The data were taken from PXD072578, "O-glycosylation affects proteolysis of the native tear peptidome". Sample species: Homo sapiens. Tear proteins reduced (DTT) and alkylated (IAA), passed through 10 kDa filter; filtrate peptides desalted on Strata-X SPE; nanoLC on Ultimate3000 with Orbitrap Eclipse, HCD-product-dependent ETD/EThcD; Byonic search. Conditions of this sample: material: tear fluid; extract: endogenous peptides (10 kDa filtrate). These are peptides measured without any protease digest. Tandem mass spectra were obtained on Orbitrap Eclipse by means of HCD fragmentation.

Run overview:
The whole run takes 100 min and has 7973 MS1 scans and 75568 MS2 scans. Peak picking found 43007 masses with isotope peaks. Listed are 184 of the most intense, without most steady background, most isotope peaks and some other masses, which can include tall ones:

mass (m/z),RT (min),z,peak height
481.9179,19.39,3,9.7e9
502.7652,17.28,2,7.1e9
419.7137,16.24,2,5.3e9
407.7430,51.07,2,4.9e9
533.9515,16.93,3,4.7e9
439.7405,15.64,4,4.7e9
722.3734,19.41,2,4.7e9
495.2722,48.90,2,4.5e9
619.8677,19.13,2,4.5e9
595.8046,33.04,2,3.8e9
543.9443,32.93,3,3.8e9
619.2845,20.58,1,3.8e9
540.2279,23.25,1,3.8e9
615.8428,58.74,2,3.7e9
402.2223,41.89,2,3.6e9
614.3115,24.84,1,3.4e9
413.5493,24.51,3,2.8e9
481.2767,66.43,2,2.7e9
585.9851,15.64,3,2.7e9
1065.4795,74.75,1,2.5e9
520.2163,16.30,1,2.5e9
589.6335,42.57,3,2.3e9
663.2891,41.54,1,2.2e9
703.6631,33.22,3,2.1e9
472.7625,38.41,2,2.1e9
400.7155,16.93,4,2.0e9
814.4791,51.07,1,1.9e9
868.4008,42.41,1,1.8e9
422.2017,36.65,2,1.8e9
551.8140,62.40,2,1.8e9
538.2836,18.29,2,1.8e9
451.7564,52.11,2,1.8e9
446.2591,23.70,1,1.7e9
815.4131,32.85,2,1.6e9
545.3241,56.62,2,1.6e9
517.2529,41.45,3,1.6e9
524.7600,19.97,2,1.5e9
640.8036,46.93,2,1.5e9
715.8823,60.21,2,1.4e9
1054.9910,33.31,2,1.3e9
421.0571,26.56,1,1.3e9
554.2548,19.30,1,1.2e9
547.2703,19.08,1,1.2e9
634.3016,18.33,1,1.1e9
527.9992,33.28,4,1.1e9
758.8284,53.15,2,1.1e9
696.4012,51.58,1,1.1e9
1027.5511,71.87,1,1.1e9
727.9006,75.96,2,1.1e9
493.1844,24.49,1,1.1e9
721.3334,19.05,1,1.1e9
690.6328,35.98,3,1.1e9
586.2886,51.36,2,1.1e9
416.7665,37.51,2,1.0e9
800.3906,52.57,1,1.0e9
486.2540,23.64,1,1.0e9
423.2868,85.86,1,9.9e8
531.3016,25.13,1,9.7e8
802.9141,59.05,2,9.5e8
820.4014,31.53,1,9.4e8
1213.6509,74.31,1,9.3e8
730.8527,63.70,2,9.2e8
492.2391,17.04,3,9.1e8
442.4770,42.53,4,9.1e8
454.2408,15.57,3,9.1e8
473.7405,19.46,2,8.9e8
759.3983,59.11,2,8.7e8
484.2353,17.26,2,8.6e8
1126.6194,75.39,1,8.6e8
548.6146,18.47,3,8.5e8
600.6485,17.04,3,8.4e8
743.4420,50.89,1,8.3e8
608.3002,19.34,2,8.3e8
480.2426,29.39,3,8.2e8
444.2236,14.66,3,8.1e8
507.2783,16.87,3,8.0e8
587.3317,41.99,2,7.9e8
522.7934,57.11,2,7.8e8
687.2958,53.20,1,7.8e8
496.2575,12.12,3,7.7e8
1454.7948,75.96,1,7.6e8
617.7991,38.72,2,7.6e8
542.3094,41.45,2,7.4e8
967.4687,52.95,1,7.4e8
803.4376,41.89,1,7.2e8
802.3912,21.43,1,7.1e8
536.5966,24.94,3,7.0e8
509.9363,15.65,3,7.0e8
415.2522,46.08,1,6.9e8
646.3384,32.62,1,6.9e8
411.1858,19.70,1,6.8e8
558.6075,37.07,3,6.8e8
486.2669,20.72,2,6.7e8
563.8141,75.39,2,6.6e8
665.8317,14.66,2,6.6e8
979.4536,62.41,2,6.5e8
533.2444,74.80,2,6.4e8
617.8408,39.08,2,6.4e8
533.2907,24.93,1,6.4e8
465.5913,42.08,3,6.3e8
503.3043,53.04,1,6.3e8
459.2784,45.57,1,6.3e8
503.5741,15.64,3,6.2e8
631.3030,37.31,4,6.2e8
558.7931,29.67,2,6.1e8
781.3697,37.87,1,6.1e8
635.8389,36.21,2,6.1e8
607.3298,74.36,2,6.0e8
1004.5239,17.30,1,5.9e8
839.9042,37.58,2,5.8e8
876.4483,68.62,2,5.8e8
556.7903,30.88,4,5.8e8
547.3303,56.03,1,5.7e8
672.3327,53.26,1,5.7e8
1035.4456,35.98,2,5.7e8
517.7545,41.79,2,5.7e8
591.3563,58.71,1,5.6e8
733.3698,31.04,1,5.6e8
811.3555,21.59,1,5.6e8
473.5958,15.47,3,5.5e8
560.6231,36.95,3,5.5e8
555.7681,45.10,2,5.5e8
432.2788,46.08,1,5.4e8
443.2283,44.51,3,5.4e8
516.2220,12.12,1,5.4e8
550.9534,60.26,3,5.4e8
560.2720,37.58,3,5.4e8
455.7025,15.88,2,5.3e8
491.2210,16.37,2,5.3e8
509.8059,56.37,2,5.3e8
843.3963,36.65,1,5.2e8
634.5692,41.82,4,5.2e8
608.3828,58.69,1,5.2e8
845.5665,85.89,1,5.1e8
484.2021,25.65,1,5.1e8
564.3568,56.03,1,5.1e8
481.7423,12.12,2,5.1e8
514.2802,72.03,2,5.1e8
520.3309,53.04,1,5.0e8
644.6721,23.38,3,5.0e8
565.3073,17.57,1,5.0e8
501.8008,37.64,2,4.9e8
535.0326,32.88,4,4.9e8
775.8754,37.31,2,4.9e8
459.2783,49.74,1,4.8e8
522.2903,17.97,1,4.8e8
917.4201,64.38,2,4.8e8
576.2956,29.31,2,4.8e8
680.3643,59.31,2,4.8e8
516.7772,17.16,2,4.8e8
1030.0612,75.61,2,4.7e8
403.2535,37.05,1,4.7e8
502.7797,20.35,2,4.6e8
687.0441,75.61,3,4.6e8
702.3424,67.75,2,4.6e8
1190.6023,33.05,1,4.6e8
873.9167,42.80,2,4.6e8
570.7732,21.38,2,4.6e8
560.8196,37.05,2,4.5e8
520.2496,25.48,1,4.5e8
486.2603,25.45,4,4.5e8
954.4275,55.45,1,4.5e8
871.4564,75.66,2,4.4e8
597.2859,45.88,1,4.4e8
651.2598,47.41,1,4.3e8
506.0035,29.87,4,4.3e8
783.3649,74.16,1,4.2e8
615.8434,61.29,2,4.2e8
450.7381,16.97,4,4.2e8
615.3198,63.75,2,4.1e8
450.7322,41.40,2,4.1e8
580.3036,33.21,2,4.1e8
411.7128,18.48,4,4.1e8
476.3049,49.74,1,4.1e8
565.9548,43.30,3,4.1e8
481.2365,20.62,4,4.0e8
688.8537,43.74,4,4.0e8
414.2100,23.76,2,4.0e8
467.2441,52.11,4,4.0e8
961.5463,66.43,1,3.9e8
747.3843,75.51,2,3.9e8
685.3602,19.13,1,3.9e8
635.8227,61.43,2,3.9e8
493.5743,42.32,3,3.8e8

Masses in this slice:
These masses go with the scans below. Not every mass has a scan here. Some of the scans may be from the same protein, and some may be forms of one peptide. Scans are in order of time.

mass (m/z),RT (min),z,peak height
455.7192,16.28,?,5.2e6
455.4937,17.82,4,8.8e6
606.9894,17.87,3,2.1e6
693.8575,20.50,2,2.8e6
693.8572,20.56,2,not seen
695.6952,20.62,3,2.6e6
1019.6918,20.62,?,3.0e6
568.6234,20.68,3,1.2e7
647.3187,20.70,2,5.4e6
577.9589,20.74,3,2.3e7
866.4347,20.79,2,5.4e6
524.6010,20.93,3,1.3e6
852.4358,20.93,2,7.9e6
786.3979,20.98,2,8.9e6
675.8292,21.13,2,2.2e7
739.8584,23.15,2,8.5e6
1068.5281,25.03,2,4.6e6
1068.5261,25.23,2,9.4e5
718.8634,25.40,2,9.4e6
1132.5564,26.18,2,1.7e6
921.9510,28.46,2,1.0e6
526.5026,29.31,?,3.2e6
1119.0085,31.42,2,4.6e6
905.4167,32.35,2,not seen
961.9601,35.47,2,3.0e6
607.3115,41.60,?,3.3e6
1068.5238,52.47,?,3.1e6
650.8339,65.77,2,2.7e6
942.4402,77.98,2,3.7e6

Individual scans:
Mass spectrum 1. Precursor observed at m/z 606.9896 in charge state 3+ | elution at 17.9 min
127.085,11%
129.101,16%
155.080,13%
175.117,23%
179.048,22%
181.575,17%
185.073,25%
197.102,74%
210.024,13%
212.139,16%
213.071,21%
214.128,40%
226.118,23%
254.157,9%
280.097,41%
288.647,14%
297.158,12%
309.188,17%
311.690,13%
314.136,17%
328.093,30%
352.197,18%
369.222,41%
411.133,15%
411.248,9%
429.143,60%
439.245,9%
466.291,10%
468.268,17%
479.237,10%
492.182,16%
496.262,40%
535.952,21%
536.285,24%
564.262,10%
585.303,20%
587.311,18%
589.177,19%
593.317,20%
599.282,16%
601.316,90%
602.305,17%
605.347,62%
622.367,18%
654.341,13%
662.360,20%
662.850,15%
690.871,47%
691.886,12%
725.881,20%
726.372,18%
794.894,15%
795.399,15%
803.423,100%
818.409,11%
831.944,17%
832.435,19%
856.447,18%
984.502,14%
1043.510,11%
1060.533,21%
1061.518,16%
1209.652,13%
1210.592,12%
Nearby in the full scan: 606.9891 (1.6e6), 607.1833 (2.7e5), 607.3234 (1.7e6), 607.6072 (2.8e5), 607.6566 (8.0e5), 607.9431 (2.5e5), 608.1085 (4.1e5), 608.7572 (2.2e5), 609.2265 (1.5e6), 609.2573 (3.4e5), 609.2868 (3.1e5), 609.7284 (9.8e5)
Peak annotations: {"y1": 175.117, "y3": 369.222, "y5": 622.367, "y5 2+": 311.690, "y12 2+": 662.360, "y13 2+": 690.871, "y15 2+": 803.423, "y15 3+": 535.952, "b2": 214.128, "b4": 439.245, "b5": 496.262, "b6": 593.317, "b6 2+": 297.158, "b11": 1060.533, "b14 2+": 725.881, "y3-NH3": 352.197, "y5-NH3": 605.347, "y8-NH3": 856.447, "y9-NH3": 984.502, "y15-NH3 2+": 794.894, "b2-NH3": 197.102, "b5-NH3": 479.237, "b6-NH3 2+": 288.647, "b11-NH3": 1043.510, "a4": 411.248, "a5": 468.268, "p-NH3 3+": 601.316, "internal-GP-CO": 127.085, "internal-GP": 155.080, "internal-PQ": 226.118, "y15 3+ isotope": 536.285, "y15-NH3 2+ isotope": 795.399}
Interpretation: GRPQGPPQQGGHPRPPR
Probability: 99%
Alternatives: nothing close
From: Salivary acidic proline-rich phosphoprotein 1/2 (PRH1, P02810)

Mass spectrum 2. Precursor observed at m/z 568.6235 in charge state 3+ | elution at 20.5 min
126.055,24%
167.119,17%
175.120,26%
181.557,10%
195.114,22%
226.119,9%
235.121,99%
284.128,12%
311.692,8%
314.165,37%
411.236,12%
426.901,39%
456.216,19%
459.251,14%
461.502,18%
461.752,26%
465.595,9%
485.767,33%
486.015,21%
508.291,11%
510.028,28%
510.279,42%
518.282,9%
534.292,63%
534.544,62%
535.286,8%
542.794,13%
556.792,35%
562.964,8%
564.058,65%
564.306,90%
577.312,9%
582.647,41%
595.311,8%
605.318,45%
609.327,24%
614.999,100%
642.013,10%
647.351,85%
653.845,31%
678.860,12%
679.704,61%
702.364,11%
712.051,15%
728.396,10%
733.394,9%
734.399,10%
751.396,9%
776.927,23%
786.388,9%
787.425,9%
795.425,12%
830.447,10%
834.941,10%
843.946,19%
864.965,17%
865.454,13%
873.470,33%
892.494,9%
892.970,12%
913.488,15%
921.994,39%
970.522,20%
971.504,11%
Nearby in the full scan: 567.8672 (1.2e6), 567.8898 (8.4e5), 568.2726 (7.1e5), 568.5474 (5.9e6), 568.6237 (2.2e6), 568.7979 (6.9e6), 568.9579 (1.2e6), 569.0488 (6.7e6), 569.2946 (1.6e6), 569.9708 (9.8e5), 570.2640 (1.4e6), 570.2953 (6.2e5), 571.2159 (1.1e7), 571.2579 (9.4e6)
Peak annotations: {"y8": 786.388, "b4": 411.236, "b5": 508.291, "b7": 733.394, "b11 2+": 556.792, "b12 2+": 605.318, "b13 2+": 653.845, "b14 2+": 702.364, "y3-NH3": 284.128}
Interpretation: KPQGPPQQGGHPPPPQG
Probability: 90%
Alternatives: nothing close
From: Salivary acidic proline-rich phosphoprotein 1/2 (PRH1, P02810)

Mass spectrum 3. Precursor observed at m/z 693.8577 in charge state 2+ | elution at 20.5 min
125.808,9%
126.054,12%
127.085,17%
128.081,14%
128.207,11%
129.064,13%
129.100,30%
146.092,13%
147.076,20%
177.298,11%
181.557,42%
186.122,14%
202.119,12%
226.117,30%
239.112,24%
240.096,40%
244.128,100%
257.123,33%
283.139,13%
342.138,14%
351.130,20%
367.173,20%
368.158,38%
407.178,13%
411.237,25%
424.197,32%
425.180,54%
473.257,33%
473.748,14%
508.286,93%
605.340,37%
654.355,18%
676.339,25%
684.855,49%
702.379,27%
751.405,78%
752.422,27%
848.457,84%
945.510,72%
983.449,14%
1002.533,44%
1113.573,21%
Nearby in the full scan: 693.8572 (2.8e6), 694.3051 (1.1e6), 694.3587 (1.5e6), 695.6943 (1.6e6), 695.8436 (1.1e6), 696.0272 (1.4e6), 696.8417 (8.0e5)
Peak annotations: {"y1": 147.076, "y2": 244.128, "y6": 654.355, "y7": 751.405, "y8": 848.457, "y9": 945.510, "y9 2+": 473.257, "y10": 1002.533, "b2": 257.123, "y1-H2O": 129.064, "y2-H2O": 226.117, "y11-NH3": 1113.573, "b2-H2O": 239.112, "b2-NH3": 240.096, "b3-H2O": 367.173, "b3-NH3": 368.158, "b4-NH3": 425.180, "p-H2O 2+": 684.855, "internal-GK": 186.122, "internal-QGP": 283.139, "internal-PPQGK": 508.286, "internal-PPPQGK": 605.340}
Interpretation: QQQGPPPPQGKPQ
Probability: 99%
Alternatives: nothing close
From: Salivary acidic proline-rich phosphoprotein 1/2 (PRH1, P02810)

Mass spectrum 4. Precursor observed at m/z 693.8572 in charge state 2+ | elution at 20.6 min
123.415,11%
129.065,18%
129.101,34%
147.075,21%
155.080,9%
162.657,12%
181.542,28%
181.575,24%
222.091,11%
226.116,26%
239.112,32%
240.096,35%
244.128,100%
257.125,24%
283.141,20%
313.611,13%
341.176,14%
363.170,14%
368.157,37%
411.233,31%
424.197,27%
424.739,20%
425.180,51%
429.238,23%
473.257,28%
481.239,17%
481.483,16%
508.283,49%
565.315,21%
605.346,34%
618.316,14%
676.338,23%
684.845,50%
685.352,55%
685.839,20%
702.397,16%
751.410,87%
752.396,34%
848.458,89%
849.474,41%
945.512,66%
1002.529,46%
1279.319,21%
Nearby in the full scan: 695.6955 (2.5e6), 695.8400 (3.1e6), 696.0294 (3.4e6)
Same precursor as scan 3 and at about the same time. Recurring here: scan 3's b2, y1, y2, y7, y8, y9, y9 2+ and y10.
Peak annotations: {"y1": 147.075, "y2": 244.128, "y4": 429.238, "y7": 751.410, "y8": 848.458, "y8 2+": 424.739, "y9": 945.512, "y9 2+": 473.257, "y10": 1002.529, "b2": 257.125, "y1-H2O": 129.065, "y2-H2O": 226.116, "y4-H2O": 411.233, "b2-H2O": 239.112, "b2-NH3": 240.096, "b3-NH3": 368.157, "b4-H2O": 424.197, "b4-NH3": 425.180, "p-H2O 2+": 684.845, "p-NH3 2+": 685.352, "internal-GP": 155.080, "internal-QGP": 283.141, "internal-PPQGK": 508.283}
Interpretation: QQQGPPPPQGKPQ
Probability: 99%
Alternatives: nothing close
From: Salivary acidic proline-rich phosphoprotein 1/2 (PRH1, P02810)

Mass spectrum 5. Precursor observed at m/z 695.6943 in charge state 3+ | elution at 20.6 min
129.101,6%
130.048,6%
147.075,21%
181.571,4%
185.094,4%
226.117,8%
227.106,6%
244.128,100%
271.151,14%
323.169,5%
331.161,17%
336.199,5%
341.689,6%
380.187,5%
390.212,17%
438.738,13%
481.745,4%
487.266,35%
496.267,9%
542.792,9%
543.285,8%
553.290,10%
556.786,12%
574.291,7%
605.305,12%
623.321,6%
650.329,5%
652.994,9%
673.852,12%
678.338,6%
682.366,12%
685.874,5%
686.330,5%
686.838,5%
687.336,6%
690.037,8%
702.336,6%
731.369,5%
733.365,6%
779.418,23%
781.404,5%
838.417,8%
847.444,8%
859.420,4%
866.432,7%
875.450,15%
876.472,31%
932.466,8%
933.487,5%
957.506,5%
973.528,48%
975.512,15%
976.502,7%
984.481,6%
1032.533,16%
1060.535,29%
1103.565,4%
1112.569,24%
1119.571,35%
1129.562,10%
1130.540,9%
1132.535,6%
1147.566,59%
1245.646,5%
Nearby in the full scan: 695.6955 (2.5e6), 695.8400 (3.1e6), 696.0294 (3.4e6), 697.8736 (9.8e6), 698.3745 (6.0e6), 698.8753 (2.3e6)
Peak annotations: {"y1": 147.075, "y2": 244.128, "y6": 682.366, "y6 2+": 341.689, "y7": 779.418, "y7 2+": 390.212, "y8": 876.472, "y8 2+": 438.738, "y9": 973.528, "y9 2+": 487.266, "y17 2+": 866.432, "b10": 975.512, "b11": 1112.569, "b11 2+": 556.786, "b12 2+": 605.305, "y1-NH3": 130.048, "y2-H2O": 226.117, "y2-NH3": 227.106, "b3-H2O": 336.199, "b10-H2O": 957.506, "internal-PPQ": 323.169}
Interpretation: KPQGPPQQGGHPPPPQGRPQ
Probability: 90%
Alternatives: nothing close
From: Salivary acidic proline-rich phosphoprotein 1/2 (PRH1, P02810)

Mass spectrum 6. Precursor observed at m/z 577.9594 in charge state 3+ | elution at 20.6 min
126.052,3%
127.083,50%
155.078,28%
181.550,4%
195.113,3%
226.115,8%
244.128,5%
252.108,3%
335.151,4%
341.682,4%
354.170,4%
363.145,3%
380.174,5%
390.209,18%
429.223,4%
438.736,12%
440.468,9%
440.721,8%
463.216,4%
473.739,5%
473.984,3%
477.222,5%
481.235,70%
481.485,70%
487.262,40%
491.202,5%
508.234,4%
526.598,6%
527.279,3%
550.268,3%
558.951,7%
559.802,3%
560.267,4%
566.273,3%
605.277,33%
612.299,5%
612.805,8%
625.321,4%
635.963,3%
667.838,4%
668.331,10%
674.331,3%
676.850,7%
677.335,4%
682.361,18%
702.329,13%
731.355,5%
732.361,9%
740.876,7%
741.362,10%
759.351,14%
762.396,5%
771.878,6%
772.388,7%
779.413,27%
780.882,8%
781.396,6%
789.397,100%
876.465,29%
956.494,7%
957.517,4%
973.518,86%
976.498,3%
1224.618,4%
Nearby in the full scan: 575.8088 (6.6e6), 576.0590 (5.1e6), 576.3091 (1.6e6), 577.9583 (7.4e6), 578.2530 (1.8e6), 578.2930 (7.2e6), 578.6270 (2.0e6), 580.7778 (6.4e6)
Relative to scan 5, this peptide measures about 353.20 Da lighter. Recurring here: that scan's y6, y6 2+, y7, y7 2+, y8, y8 2+, y9 and y9 2+. Moved by the same mass: scan 5's b11 to 759.351 (b8 here).
Peak annotations: {"y2": 244.128, "y6": 682.361, "y6 2+": 341.682, "y7": 779.413, "y7 2+": 390.209, "y8": 876.465, "y8 2+": 438.736, "y9": 973.518, "y9 2+": 487.262, "y12": 1224.618, "y14 2+": 740.876, "y15 2+": 789.397, "y15 3+": 526.598, "y16 3+": 558.951, "b8": 759.351, "y2-H2O": 226.115, "y9-NH3": 956.494, "y13-NH3 2+": 668.331, "y14-NH3 2+": 732.361, "y15-NH3 2+": 780.882, "a8": 731.355, "internal-PP": 195.113, "internal-GGH": 252.108, "internal-HPPP": 429.223, "internal-PQQGGH": 605.277}
Interpretation: GPPQQGGHPPPPQGRPQ
Probability: 99%
Alternatives: nothing close
From: Salivary acidic proline-rich phosphoprotein 1/2 (PRH1, P02810)

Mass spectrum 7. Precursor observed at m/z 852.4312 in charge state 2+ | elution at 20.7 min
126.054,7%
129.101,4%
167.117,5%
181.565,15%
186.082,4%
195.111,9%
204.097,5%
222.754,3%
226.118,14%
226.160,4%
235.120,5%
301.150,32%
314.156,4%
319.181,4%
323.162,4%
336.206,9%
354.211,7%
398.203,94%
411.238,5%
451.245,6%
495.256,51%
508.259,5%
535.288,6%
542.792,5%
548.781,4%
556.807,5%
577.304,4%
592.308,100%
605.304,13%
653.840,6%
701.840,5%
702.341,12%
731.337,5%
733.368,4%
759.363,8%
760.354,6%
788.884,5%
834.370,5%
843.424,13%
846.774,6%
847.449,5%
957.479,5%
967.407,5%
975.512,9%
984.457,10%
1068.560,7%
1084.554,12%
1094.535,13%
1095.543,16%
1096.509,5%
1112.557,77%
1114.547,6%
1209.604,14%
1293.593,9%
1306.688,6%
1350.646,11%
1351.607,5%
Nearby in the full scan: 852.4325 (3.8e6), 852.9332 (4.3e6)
The same neutral mass as scan 2, at another charge and at about the same time. The peaks in common include scan 2's b4, b12 2+ and b13 2+.
Peak annotations: {"y2": 204.097, "y3": 301.150, "y4": 398.203, "y5": 495.256, "y6": 592.308, "y9": 843.424, "y14": 1350.646, "b3": 354.211, "b4": 411.238, "b10": 975.512, "b11": 1112.557, "b12": 1209.604, "b12 2+": 605.304, "b13": 1306.688, "b13 2+": 653.840, "y15-NH3 2+": 731.337, "b3-H2O": 336.206, "b10-H2O": 957.479, "b11-H2O": 1094.535, "b11-NH3": 1095.543, "internal-PP-CO": 167.117, "internal-PP": 195.111, "internal-PQ": 226.118, "internal-HP": 235.120}
Interpretation: KPQGPPQQGGHPPPPQG
Probability: 99%
Alternatives: nothing close
From: Salivary acidic proline-rich phosphoprotein 1/2 (PRH1, P02810)

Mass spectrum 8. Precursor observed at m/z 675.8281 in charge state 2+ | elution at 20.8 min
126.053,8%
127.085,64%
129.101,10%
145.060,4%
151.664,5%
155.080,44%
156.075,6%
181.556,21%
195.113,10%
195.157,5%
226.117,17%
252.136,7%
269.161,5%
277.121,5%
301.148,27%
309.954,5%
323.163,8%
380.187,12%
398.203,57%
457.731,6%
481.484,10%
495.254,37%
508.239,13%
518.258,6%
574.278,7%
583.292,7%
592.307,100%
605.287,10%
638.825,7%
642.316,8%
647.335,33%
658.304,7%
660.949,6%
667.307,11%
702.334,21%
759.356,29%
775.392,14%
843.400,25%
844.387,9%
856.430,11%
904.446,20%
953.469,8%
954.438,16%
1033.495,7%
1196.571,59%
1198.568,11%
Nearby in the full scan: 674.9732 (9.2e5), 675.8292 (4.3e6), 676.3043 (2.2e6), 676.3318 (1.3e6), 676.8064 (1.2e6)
Against scan 7, the neutral mass is about 353.21 Da lighter. Shared peaks include scan 7's y3, y4, y5 and y6. Shifted by that mass: scan 7's b11 to 759.356 (b8 here), b13 to 953.469 (b10 here).
Peak annotations: {"y3": 301.148, "y4": 398.203, "y5": 495.254, "y6": 592.307, "y9": 843.400, "y12": 1196.571, "b2": 155.080, "b3": 252.136, "b4": 380.187, "b5": 508.239, "b8": 759.356, "b10": 953.469, "b12 2+": 574.278, "y10-NH3": 954.438, "b11-NH3": 1033.495, "a2": 127.085, "p-NH3 2+": 667.307, "internal-PP": 195.113, "internal-PQ": 226.117}
Interpretation: GPPQQGGHPPPPQG
Probability: 99%
Alternatives: nothing close
From: Salivary acidic proline-rich phosphoprotein 1/2 (PRH1, P02810)

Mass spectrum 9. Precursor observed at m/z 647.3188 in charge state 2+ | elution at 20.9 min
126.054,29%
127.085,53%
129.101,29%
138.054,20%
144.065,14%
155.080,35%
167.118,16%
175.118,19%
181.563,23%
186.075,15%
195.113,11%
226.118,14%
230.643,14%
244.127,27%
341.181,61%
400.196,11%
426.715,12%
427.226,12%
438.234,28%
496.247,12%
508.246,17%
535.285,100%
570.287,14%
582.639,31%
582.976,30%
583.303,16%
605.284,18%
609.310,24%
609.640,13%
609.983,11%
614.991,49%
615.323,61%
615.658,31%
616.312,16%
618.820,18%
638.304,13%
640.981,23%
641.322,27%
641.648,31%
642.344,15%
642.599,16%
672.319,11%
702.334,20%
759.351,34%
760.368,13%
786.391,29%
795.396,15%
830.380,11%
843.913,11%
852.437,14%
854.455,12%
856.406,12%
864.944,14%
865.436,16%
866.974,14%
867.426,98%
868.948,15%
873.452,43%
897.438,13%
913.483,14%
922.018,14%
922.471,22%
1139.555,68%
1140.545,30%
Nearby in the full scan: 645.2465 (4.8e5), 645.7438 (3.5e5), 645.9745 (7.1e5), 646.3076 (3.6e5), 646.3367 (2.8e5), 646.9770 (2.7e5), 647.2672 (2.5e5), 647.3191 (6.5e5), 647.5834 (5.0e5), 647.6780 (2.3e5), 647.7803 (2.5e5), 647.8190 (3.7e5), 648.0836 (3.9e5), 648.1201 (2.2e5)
Relative to scan 8, the neutral mass is about 57.02 Da lighter. The peaks in common include that scan's b2, b5 and b8. Moved by the same mass: scan 8's y3 to 244.127 (y2 here), y4 to 341.181 (y3 here), y5 to 438.234 (y4 here), y6 to 535.285 (y5 here), y9 to 786.391 (y8 here).
Peak annotations: {"y2": 244.127, "y3": 341.181, "y4": 438.234, "y5": 535.285, "y8": 786.391, "y11": 1139.555, "y11 2+": 570.287, "y12 2+": 618.820, "b2": 155.080, "b5": 508.246, "b8": 759.351, "b9": 856.406, "y2-H2O": 226.118, "y9-NH3": 897.438, "a2": 127.085, "p-H2O 2+": 638.304}
Interpretation: GPPQQGGHPPPPQ
Probability: 99%
Alternatives: nothing close
From: Salivary acidic proline-rich phosphoprotein 1/2 (PRH1, P02810)

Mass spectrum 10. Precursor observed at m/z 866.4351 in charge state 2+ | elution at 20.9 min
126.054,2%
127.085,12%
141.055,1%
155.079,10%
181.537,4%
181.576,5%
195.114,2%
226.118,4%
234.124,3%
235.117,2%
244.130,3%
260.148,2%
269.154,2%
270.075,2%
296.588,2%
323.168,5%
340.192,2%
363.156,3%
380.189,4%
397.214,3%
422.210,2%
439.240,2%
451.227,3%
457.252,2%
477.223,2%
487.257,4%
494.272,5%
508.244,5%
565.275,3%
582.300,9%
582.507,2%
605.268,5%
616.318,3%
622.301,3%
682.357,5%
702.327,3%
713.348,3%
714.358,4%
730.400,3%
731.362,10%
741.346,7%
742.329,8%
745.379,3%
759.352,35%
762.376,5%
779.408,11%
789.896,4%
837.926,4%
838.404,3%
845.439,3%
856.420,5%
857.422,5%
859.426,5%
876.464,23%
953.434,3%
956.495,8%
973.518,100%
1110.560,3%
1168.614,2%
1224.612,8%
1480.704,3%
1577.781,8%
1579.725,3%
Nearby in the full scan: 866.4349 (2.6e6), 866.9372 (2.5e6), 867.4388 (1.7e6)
Same neutral mass as scan 6, at another charge and at about the same time. Recurring here: that scan's b8, y2, y6, y7, y8, y9, y9 2+ and y12.
Peak annotations: {"y2": 244.130, "y4": 457.252, "y6": 682.357, "y7": 779.408, "y8": 876.464, "y9": 973.518, "y9 2+": 487.257, "y10": 1110.560, "y12": 1224.612, "y14": 1480.704, "y15": 1577.781, "y16 2+": 837.926, "b2": 155.079, "b4": 380.189, "b5": 508.244, "b6": 565.275, "b7": 622.301, "b8": 759.352, "b9": 856.420, "b10": 953.434, "b10 2+": 477.223, "y2-H2O": 226.118, "y4-H2O": 439.240, "y7-NH3": 762.376, "y8-NH3": 859.426, "y9-NH3": 956.495, "b3-H2O": 234.124, "b7-NH3": 605.268, "b8-H2O": 741.346, "b8-NH3": 742.329, "b9-H2O": 838.404, "a2": 127.085, "p-H2O 2+": 857.422, "internal-PP": 195.114, "internal-HP": 235.117, "internal-PPQ": 323.168, "internal-PPQQ": 451.227}
Interpretation: GPPQQGGHPPPPQGRPQ
Probability: 99%
Alternatives: nothing close
From: Salivary acidic proline-rich phosphoprotein 1/2 (PRH1, P02810)

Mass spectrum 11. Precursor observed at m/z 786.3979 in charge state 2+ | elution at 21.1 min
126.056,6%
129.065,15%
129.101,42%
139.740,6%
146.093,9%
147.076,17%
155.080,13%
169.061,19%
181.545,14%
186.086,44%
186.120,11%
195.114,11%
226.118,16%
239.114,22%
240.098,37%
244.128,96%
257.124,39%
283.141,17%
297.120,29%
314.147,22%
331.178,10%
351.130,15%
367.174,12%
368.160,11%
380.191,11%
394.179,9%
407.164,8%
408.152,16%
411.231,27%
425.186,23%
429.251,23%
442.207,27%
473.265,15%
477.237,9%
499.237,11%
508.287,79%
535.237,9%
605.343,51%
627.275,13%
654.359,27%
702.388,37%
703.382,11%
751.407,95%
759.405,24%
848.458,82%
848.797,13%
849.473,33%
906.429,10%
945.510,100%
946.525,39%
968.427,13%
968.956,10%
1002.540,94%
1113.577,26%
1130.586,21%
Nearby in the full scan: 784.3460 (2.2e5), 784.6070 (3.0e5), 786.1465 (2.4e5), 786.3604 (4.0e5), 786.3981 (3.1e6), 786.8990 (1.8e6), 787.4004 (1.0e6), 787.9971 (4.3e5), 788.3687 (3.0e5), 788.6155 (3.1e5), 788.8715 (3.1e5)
Against scan 3, the neutral mass is about 185.08 Da heavier. Recurring here: that scan's y1, y2, y6, y7, y8, y9, y9 2+ and y10. Moved by the same mass: that scan's b2 to 442.207 (b4 here).
Peak annotations: {"y1": 147.076, "y2": 244.128, "y4": 429.251, "y6": 654.359, "y7": 751.407, "y8": 848.458, "y9": 945.510, "y9 2+": 473.265, "y10": 1002.540, "y11": 1130.586, "b2": 186.086, "b3": 314.147, "b4": 442.207, "b6": 627.275, "y1-H2O": 129.065, "y2-H2O": 226.118, "y4-H2O": 411.231, "y11-NH3": 1113.577, "b2-NH3": 169.061, "b3-NH3": 297.120, "b4-NH3": 425.186, "internal-GP": 155.080, "internal-PP": 195.114, "internal-QQ": 257.124, "internal-QGP": 283.141, "internal-QGPP": 380.191, "internal-PPQGK": 508.287, "internal-PPPQGK": 605.343}
Interpretation: GQQQQGPPPPQGKPQ
Probability: 99%
Alternatives: nothing close
From: Salivary acidic proline-rich phosphoprotein 1/2 (PRH1, P02810)

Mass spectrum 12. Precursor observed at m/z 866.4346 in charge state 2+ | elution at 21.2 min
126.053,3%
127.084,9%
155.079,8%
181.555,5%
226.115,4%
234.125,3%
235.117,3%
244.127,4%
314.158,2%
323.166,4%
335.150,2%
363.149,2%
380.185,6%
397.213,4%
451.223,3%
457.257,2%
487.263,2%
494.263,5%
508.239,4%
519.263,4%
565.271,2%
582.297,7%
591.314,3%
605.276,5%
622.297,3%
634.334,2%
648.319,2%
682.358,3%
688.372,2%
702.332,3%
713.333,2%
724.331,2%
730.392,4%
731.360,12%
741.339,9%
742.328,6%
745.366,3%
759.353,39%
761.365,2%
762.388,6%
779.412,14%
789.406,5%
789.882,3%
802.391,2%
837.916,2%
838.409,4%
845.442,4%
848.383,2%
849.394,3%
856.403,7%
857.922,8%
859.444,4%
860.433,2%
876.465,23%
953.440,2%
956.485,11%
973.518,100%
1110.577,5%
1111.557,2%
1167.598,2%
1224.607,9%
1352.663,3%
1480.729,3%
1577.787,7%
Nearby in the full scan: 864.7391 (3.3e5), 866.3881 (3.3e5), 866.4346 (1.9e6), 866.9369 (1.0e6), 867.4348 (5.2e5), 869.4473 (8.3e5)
Same precursor as scan 10 and at about the same time. Recurring here: that scan's y8, y9, y9 2+, y10, y12, y14, y15 and y16 2+.
Peak annotations: {"y2": 244.127, "y4": 457.257, "y6": 682.358, "y7": 779.412, "y8": 876.465, "y9": 973.518, "y9 2+": 487.263, "y10": 1110.577, "y11": 1167.598, "y12": 1224.607, "y13": 1352.663, "y14": 1480.729, "y15": 1577.787, "y15 2+": 789.406, "y16 2+": 837.916, "b2": 155.079, "b6": 565.271, "b7": 622.297, "b8": 759.353, "b8 2+": 380.185, "b9": 856.403, "b10": 953.440, "y2-H2O": 226.115, "y7-NH3": 762.388, "y8-NH3": 859.444, "y9-NH3": 956.485, "b3-H2O": 234.125, "b7-NH3": 605.276, "b8-H2O": 741.339, "b8-NH3": 742.328, "b9-H2O": 838.409, "a2": 127.084, "a8": 731.360, "p-NH3 2+": 857.922, "internal-HP": 235.117}
Interpretation: GPPQQGGHPPPPQGRPQ
Probability: 99%
Alternatives: nothing close
From: Salivary acidic proline-rich phosphoprotein 1/2 (PRH1, P02810)

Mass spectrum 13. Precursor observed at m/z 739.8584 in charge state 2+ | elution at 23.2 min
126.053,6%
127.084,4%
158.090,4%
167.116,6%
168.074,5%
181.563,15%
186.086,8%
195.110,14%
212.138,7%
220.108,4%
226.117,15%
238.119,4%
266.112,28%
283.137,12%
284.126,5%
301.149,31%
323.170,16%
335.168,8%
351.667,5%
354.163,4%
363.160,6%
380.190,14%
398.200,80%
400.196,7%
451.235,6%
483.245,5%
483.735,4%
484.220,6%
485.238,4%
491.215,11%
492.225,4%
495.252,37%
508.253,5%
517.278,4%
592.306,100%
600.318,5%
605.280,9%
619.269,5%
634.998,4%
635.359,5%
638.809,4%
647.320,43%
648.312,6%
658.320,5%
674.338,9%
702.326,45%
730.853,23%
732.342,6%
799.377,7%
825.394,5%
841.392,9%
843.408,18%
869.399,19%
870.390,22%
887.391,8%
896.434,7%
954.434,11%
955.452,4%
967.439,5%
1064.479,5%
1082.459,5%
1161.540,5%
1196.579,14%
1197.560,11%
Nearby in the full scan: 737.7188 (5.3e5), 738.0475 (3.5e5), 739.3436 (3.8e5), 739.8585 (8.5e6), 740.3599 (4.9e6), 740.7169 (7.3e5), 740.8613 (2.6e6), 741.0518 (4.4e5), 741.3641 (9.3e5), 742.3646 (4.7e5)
Against scan 8, the neutral mass is about 128.06 Da heavier. Shared peaks include that scan's y3, y4, y5, y6, y9 and y12. Moved by the same mass: scan 8's b2 to 283.137 (b3 here), b3 to 380.190 (b4 here), b4 to 508.253 (b5 here).
Peak annotations: {"y3": 301.149, "y4": 398.200, "y5": 495.252, "y6": 592.306, "y9": 843.408, "y12": 1196.579, "y13 2+": 647.320, "b2": 186.086, "b3": 283.137, "b4": 380.190, "b5": 508.253, "y3-NH3": 284.126, "y10-NH3": 954.434, "y13-NH3 2+": 638.809, "b2-H2O": 168.074, "b3-NH3": 266.112, "b4-NH3": 363.160, "b5-NH3": 491.215, "b8-H2O": 732.342, "b9-H2O": 869.399, "b9-NH3": 870.390, "b10-NH3": 967.439, "b10-NH3 2+": 484.220, "b11-NH3": 1064.479, "b12-NH3": 1161.540, "a2": 158.090, "p-H2O 2+": 730.853, "internal-PP-CO": 167.116, "internal-PP": 195.110, "internal-PQ": 226.117, "internal-PPQ": 323.170, "internal-PQQGGH": 605.280}
Interpretation: QGPPQQGGHPPPPQG
Probability: 99%
Alternatives: nothing close
From: Salivary acidic proline-rich phosphoprotein 1/2 (PRH1, P02810)

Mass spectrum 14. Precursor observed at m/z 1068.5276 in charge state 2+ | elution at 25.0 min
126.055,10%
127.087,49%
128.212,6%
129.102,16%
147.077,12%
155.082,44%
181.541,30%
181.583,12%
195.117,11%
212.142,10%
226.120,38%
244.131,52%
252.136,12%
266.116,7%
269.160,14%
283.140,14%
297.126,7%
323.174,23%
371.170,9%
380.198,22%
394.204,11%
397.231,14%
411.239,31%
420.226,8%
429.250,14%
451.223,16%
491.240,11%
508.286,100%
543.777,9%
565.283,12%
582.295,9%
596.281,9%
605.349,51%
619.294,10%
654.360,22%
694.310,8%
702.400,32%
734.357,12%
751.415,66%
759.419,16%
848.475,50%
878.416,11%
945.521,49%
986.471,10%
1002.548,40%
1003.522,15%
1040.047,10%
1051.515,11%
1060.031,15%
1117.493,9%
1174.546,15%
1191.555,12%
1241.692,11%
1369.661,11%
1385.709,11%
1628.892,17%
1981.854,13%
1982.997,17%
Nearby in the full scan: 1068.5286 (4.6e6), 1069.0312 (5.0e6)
Relative to scan 11, this peptide measures about 564.26 Da heavier. The peaks in common include that scan's y1, y2, y4, y6, y7, y8, y9 and y10. Shifted by that mass: scan 11's b3 to 878.416 (b9 here), b6 to 1191.555 (b12 here).
Peak annotations: {"y1": 147.077, "y2": 244.131, "y4": 429.250, "y6": 654.360, "y7": 751.415, "y8": 848.475, "y9": 945.521, "y10": 1002.548, "b2": 155.082, "b3": 252.136, "b4": 380.198, "b6": 565.283, "b9": 878.416, "b12": 1191.555, "y2-H2O": 226.120, "y4-H2O": 411.239, "b11-NH3": 1117.493, "b12-NH3": 1174.546, "a2": 127.087, "p-NH3 2+": 1060.031, "internal-QGP": 283.140, "internal-PPQ": 323.174, "internal-QQGG": 371.170, "internal-PPPQ": 420.226, "internal-PQQGGQ": 596.281, "internal-PPPQGK": 605.349}
Interpretation: GPPQQGGQQQQGPPPPQGKPQ
Probability: 99%
Alternatives: nothing close
From: Salivary acidic proline-rich phosphoprotein 1/2 (PRH1, P02810)

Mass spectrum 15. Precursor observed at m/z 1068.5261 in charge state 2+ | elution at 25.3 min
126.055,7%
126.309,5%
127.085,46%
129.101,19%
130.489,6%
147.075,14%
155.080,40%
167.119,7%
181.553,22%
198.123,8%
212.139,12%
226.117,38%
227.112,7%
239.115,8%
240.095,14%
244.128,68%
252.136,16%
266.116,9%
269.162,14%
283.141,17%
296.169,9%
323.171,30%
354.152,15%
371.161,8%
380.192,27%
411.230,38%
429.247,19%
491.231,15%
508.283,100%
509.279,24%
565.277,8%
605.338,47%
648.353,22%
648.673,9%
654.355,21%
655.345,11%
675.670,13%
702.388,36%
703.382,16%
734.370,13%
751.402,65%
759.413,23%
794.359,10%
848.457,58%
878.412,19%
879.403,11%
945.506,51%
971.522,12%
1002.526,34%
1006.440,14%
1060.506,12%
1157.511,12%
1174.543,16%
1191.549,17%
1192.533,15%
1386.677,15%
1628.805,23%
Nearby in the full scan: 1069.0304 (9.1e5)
Same precursor as scan 14 and at about the same time. The peaks in common include scan 14's y1, y2, y4, y6, y7, y8, y9 and y10.
Peak annotations: {"y1": 147.075, "y2": 244.128, "y4": 429.247, "y6": 654.355, "y7": 751.402, "y8": 848.457, "y9": 945.506, "y10": 1002.526, "y16": 1628.805, "b2": 155.080, "b3": 252.136, "b4": 380.192, "b6": 565.277, "b9": 878.412, "b12": 1191.549, "y2-H2O": 226.117, "y4-H2O": 411.230, "y7-NH3": 734.370, "b5-NH3": 491.231, "b12-NH3": 1174.543, "a2": 127.085, "internal-QGP": 283.141, "internal-PPQ": 323.171, "internal-PPQGK": 508.283, "internal-PPPQGK": 605.338}
Interpretation: GPPQQGGQQQQGPPPPQGKPQ
Probability: 99%
Alternatives: nothing close
From: Salivary acidic proline-rich phosphoprotein 1/2 (PRH1, P02810)

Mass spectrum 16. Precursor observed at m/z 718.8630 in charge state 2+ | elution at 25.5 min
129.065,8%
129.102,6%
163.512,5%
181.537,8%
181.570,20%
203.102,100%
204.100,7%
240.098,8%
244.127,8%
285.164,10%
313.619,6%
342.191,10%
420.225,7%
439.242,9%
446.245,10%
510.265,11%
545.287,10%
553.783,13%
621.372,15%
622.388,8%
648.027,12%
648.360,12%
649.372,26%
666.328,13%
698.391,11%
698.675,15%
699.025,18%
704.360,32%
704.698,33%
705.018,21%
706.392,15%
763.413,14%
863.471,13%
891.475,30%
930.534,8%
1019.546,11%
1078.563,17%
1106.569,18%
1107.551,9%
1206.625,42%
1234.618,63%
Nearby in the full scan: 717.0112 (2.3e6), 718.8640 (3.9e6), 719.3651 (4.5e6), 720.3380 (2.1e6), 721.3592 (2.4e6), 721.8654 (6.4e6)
Peak annotations: {"y2": 203.102, "b2": 285.164, "b3": 342.191, "b4": 439.242, "b6": 649.372, "b7": 706.392, "b8": 763.413, "b9": 891.475, "b9 2+": 446.245, "b10": 1019.546, "b10 2+": 510.265, "b11": 1106.569, "b11 2+": 553.783, "b12": 1234.618, "b13 2+": 666.328, "a11": 1078.563, "a12": 1206.625}
Interpretation: RQGPPLGGQQSQPS
Probability: 99%
Alternatives: nothing close
From: Salivary acidic proline-rich phosphoprotein 1/2 (PRH1, P02810)

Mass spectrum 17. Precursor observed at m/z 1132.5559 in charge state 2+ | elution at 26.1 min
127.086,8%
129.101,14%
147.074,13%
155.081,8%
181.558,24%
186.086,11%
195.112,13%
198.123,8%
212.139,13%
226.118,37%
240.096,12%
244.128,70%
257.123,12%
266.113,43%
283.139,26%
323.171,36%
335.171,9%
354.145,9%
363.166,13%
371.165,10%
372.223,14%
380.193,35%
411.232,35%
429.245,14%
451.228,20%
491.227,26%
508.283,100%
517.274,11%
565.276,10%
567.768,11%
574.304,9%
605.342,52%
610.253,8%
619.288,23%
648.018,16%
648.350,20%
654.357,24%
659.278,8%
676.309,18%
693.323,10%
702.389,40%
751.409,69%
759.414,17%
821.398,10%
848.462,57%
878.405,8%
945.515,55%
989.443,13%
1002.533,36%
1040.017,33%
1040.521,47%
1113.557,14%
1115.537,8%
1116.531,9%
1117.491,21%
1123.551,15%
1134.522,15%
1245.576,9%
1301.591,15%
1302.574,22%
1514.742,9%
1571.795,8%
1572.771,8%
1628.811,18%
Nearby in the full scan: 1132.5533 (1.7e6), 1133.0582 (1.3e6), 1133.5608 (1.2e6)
Compared with scan 14, the neutral mass is about 128.06 Da heavier. Shared peaks include scan 14's y1, y2, y4, y6, y7, y8, y9 and y10. Shifted by that mass: scan 14's b2 to 283.139 (b3 here), b3 to 380.193 (b4 here), b6 to 693.323 (b7 here).
Peak annotations: {"y1": 147.074, "y2": 244.128, "y3": 372.223, "y4": 429.245, "y6": 654.357, "y7": 751.409, "y8": 848.462, "y9": 945.515, "y10": 1002.533, "y14": 1514.742, "y15": 1571.795, "y16": 1628.811, "y20 2+": 1040.017, "b2": 186.086, "b3": 283.139, "b4": 380.193, "b7": 693.323, "b9": 878.405, "b11": 1134.522, "y2-H2O": 226.118, "y4-H2O": 411.232, "y11-NH3": 1113.557, "b3-NH3": 266.113, "b4-NH3": 363.166, "b5-NH3": 491.227, "b6-NH3": 619.288, "b7-NH3": 676.309, "b10-NH3": 989.443, "b11-H2O": 1116.531, "b11-NH3": 1117.491, "b12-NH3": 1245.576, "b13-H2O": 1301.591, "b13-NH3": 1302.574, "p-H2O 2+": 1123.551, "internal-GP-CO": 127.086, "internal-GP": 155.081, "internal-PP": 195.112, "internal-QQ": 257.123, "internal-PPQ": 323.171, "internal-QQGG": 371.165, "internal-PPQQ": 451.228, "internal-PPQGK": 508.283, "internal-PPPPQ": 517.274, "internal-PPPQGK": 605.342, "y20 2+ isotope": 1040.521}
Interpretation: QGPPQQGGQQQQGPPPPQGKPQ
Probability: 99%
Alternatives: nothing close
From: Salivary acidic proline-rich phosphoprotein 1/2 (PRH1, P02810)

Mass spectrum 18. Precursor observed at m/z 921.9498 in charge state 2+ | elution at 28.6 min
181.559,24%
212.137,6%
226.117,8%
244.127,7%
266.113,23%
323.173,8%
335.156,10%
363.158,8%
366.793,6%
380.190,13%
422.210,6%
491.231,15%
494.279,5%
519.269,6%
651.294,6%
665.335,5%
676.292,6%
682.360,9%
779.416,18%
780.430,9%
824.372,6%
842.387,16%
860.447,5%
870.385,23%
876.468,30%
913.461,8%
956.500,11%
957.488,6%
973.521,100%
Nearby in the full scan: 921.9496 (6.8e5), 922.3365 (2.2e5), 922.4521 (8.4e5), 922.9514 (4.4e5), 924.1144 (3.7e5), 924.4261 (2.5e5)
Against scan 6, this peptide measures about 111.03 Da heavier. Shared peaks include that scan's y2, y6, y7, y8 and y9. Moved by the same mass: that scan's b8 to 870.385 (b9 here).
Peak annotations: {"y2": 244.127, "y6": 682.360, "y7": 779.416, "y8": 876.468, "y9": 973.521, "b3": 266.113, "b9": 870.385, "y2-H2O": 226.117, "y6-NH3": 665.335, "y9-NH3": 956.500, "a9": 842.387, "internal-PPQ": 323.173, "internal-GPPQ": 380.190}
Interpretation: (-17.03)-QGPPQQGGHPPPPQGRPQ
Probability: 90%
Alternatives: nothing close
From: Salivary acidic proline-rich phosphoprotein 1/2 (PRH1, P02810)

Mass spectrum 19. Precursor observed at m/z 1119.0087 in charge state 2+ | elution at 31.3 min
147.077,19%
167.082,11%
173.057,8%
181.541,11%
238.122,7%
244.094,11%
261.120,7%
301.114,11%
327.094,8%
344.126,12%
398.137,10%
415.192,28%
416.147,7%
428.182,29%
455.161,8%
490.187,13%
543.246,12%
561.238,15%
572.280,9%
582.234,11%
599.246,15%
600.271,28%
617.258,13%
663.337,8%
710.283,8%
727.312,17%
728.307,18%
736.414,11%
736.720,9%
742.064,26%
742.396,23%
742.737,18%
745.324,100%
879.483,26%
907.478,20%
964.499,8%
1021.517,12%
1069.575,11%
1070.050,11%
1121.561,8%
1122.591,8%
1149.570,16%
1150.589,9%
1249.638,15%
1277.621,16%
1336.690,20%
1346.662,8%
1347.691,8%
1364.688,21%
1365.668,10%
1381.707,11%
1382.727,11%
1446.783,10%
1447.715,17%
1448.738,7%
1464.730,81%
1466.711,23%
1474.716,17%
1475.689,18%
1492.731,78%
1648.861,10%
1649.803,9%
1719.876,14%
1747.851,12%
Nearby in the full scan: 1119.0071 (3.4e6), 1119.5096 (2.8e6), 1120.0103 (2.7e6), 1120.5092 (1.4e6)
Peak annotations: {"y1": 147.077, "y2": 261.120, "y5": 490.187, "y6": 561.238, "y8": 745.324, "b3": 415.192, "b4": 543.246, "b5": 600.271, "b8": 907.478, "b9": 964.499, "b10": 1021.517, "b11": 1149.570, "b12": 1277.621, "b13": 1364.688, "b14": 1492.731, "b17": 1747.851, "y2-NH3": 244.094, "y3-NH3": 301.114, "y4-NH3": 416.147, "y8-H2O": 727.312, "b13-H2O": 1346.662, "b14-H2O": 1474.716, "b14-NH3": 1475.689, "a5": 572.280, "a12": 1249.638, "a14": 1464.730, "internal-GD": 173.057, "internal-PSAGD": 428.182}
Interpretation: EERQGPPLGGQQSQPSAGDGNQ
Probability: 99%
Alternatives: nothing close
From: Salivary acidic proline-rich phosphoprotein 1/2 (PRH1, P02810)

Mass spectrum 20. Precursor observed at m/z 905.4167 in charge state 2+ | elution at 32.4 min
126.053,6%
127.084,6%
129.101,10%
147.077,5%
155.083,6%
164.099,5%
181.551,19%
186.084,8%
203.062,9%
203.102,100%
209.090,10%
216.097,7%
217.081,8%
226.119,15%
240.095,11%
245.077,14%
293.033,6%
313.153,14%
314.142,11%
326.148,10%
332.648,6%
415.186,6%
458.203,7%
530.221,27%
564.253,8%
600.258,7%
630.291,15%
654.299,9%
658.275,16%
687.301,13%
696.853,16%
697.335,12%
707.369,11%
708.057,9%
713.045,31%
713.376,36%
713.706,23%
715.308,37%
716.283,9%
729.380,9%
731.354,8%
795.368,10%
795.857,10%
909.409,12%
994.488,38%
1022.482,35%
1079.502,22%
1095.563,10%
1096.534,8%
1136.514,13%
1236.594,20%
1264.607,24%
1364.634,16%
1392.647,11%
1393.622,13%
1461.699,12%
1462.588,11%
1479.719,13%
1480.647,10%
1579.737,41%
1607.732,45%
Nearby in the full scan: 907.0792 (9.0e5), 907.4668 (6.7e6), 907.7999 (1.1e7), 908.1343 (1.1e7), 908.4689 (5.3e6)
Compared with scan 16, this peptide measures about 373.11 Da heavier. Shared peaks include scan 16's y2. Shifted by that mass: that scan's b2 to 658.275 (b5 here), b3 to 715.308 (b6 here), b6 to 1022.482 (b9 here), b7 to 1079.502 (b10 here), b8 to 1136.514 (b11 here).
Peak annotations: {"y2": 203.102, "y11": 1095.563, "b2": 245.077, "b4": 530.221, "b5": 658.275, "b6": 715.308, "b8": 909.409, "b9": 1022.482, "b10": 1079.502, "b11": 1136.514, "b12": 1264.607, "b13": 1392.647, "b15": 1607.732, "y3-H2O": 313.153, "b14-H2O": 1461.699, "b15-H2O 2+": 795.368, "b15-NH3 2+": 795.857, "a2": 217.081, "a6": 687.301, "a9": 994.488, "a12": 1236.594, "a15": 1579.737, "internal-GP": 155.083, "internal-QS": 216.097, "internal-QP": 226.119}
Interpretation: DEERQGPPLGGQQSQPS
Probability: 99%
Alternatives: nothing close
From: Salivary acidic proline-rich phosphoprotein 1/2 (PRH1, P02810)

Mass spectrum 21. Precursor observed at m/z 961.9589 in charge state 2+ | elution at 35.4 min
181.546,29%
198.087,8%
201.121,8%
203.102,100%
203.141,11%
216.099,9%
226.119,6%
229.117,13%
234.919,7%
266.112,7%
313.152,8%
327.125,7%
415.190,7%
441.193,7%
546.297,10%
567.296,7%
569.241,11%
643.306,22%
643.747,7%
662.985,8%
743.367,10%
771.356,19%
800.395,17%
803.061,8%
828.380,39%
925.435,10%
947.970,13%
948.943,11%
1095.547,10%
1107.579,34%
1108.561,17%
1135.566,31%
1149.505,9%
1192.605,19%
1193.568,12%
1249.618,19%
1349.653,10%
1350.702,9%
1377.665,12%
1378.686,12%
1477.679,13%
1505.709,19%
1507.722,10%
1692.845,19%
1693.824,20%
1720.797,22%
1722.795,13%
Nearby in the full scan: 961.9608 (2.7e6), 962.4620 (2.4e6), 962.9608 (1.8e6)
Against scan 20, the neutral mass is about 113.08 Da heavier. The peaks in common include that scan's y2 and y11. Shifted by that mass: scan 20's b4 to 643.306 (b5 here), b5 to 771.356 (b6 here), b6 to 828.380 (b7 here), b9 to 1135.566 (b10 here), b10 to 1192.605 (b11 here).
Peak annotations: {"y2": 203.102, "y11": 1095.547, "b2": 229.117, "b5": 643.306, "b6": 771.356, "b7": 828.380, "b8": 925.435, "b10": 1135.566, "b11": 1192.605, "b12": 1249.618, "b13": 1377.665, "b14": 1505.709, "b16": 1720.797, "y3-H2O": 313.152, "a2": 201.121, "a6": 743.367, "a10": 1107.579, "internal-QS-H2O": 198.087, "internal-QS": 216.099, "internal-QP": 226.119, "internal-EER": 415.190}
Interpretation: IDEERQGPPLGGQQSQPS
Probability: 99%
Alternatives: nothing close
From: Salivary acidic proline-rich phosphoprotein 1/2 (PRH1, P02810)

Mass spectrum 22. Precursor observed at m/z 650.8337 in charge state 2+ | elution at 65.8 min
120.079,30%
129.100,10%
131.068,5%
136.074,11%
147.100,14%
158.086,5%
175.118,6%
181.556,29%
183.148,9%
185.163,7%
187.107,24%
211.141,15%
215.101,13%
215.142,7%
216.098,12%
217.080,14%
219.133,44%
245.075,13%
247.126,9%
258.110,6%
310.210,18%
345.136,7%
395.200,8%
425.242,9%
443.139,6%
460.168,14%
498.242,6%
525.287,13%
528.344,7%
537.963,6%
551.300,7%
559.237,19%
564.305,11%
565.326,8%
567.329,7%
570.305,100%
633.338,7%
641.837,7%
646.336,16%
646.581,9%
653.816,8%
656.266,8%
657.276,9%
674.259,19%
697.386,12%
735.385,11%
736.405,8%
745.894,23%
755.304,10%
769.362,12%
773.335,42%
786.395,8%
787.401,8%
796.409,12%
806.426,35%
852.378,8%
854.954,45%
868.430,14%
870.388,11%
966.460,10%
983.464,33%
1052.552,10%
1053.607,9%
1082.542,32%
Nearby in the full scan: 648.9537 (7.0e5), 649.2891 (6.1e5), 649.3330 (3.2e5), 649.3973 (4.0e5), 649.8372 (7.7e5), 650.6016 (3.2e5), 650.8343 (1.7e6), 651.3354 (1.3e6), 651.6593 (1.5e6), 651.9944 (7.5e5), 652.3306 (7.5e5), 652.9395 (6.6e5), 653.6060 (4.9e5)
Peak annotations: {"y2": 219.133, "y5": 528.344, "b2": 215.101, "b5": 559.237, "b6": 674.259, "b7": 773.335, "b8": 870.388, "b9": 983.464, "b10": 1082.542, "b8-H2O": 852.378, "b9-NH3": 966.460, "a2": 187.107, "p-H2O 2+": 641.837, "internal-VPL": 310.210, "internal-DVPL": 425.242, "internal-SQED": 460.168}
Interpretation: DVSQEDVPLVIS
Probability: 99%
Alternatives: nothing close
From: Salivary acidic proline-rich phosphoprotein 1/2 (PRH1, P02810)

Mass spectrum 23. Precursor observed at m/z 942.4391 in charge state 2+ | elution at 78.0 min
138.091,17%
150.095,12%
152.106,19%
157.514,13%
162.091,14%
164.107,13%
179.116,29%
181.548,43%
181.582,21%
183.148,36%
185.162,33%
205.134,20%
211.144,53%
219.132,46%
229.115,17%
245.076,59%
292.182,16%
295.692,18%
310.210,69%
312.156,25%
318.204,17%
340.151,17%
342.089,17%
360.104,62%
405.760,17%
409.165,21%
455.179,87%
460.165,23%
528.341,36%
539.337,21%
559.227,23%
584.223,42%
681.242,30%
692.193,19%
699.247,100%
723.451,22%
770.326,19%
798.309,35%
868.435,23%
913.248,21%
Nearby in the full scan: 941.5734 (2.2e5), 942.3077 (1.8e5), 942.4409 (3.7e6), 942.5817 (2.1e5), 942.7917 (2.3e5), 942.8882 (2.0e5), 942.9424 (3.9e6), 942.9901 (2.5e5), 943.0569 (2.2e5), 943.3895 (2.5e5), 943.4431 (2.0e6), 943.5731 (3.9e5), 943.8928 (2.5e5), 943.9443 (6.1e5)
Against scan 22, this peptide measures about 583.21 Da heavier. The peaks in common include scan 22's y2 and y5. Moved by the same mass: that scan's b2 to 798.309 (b7 here).
Peak annotations: {"y2": 219.132, "y3": 318.204, "y5": 528.341, "b3": 340.151, "b4": 455.179, "b5": 584.223, "b6": 699.247, "b7": 798.309, "b6-H2O": 681.242, "a3": 312.156, "a7": 770.326, "internal-DED": 360.104}
Interpretation: (-17.03)-QDLDEDVSQEDVPLVIS
Probability: 99%
Alternatives: nothing close
From: Salivary acidic proline-rich phosphoprotein 1/2 (PRH1, P02810)

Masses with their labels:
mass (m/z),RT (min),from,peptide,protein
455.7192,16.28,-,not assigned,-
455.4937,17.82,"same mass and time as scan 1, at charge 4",GRPQGPPQQGGHPRPPR,PRH1
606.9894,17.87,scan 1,GRPQGPPQQGGHPRPPR,PRH1
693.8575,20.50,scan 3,QQQGPPPPQGKPQ,PRH1
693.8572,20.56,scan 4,QQQGPPPPQGKPQ,PRH1
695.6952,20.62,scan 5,KPQGPPQQGGHPPPPQGRPQ,PRH1
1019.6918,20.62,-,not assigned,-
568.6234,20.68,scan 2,KPQGPPQQGGHPPPPQG,PRH1
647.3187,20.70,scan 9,GPPQQGGHPPPPQ,PRH1
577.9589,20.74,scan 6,GPPQQGGHPPPPQGRPQ,PRH1
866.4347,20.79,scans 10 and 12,GPPQQGGHPPPPQGRPQ,PRH1
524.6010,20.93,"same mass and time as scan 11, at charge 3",GQQQQGPPPPQGKPQ,PRH1
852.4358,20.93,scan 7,KPQGPPQQGGHPPPPQG,PRH1
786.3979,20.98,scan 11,GQQQQGPPPPQGKPQ,PRH1
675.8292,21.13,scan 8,GPPQQGGHPPPPQG,PRH1
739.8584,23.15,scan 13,QGPPQQGGHPPPPQG,PRH1
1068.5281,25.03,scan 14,GPPQQGGQQQQGPPPPQGKPQ,PRH1
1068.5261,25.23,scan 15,GPPQQGGQQQQGPPPPQGKPQ,PRH1
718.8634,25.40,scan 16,RQGPPLGGQQSQPS,PRH1
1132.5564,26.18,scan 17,QGPPQQGGQQQQGPPPPQGKPQ,PRH1
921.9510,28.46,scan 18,(-17.03)-QGPPQQGGHPPPPQGRPQ,PRH1
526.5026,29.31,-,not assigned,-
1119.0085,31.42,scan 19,EERQGPPLGGQQSQPSAGDGNQ,PRH1
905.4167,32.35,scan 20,DEERQGPPLGGQQSQPS,PRH1
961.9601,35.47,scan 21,IDEERQGPPLGGQQSQPS,PRH1
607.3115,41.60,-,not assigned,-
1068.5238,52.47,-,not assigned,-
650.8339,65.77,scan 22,DVSQEDVPLVIS,PRH1
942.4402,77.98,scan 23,(-17.03)-QDLDEDVSQEDVPLVIS,PRH1

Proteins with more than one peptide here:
- Scans 1, 2, 3, 4, 5, 6, 7, 8, 9, 10, 11, 12, 13, 14, 15, 16, 17, 18, 19, 20, 21, 22 and 23: 18 peptides of Salivary acidic proline-rich phosphoprotein 1/2 (PRH1, P02810). These scans cover residues 17-33, 42-65 and 71-122 of its 166 residues.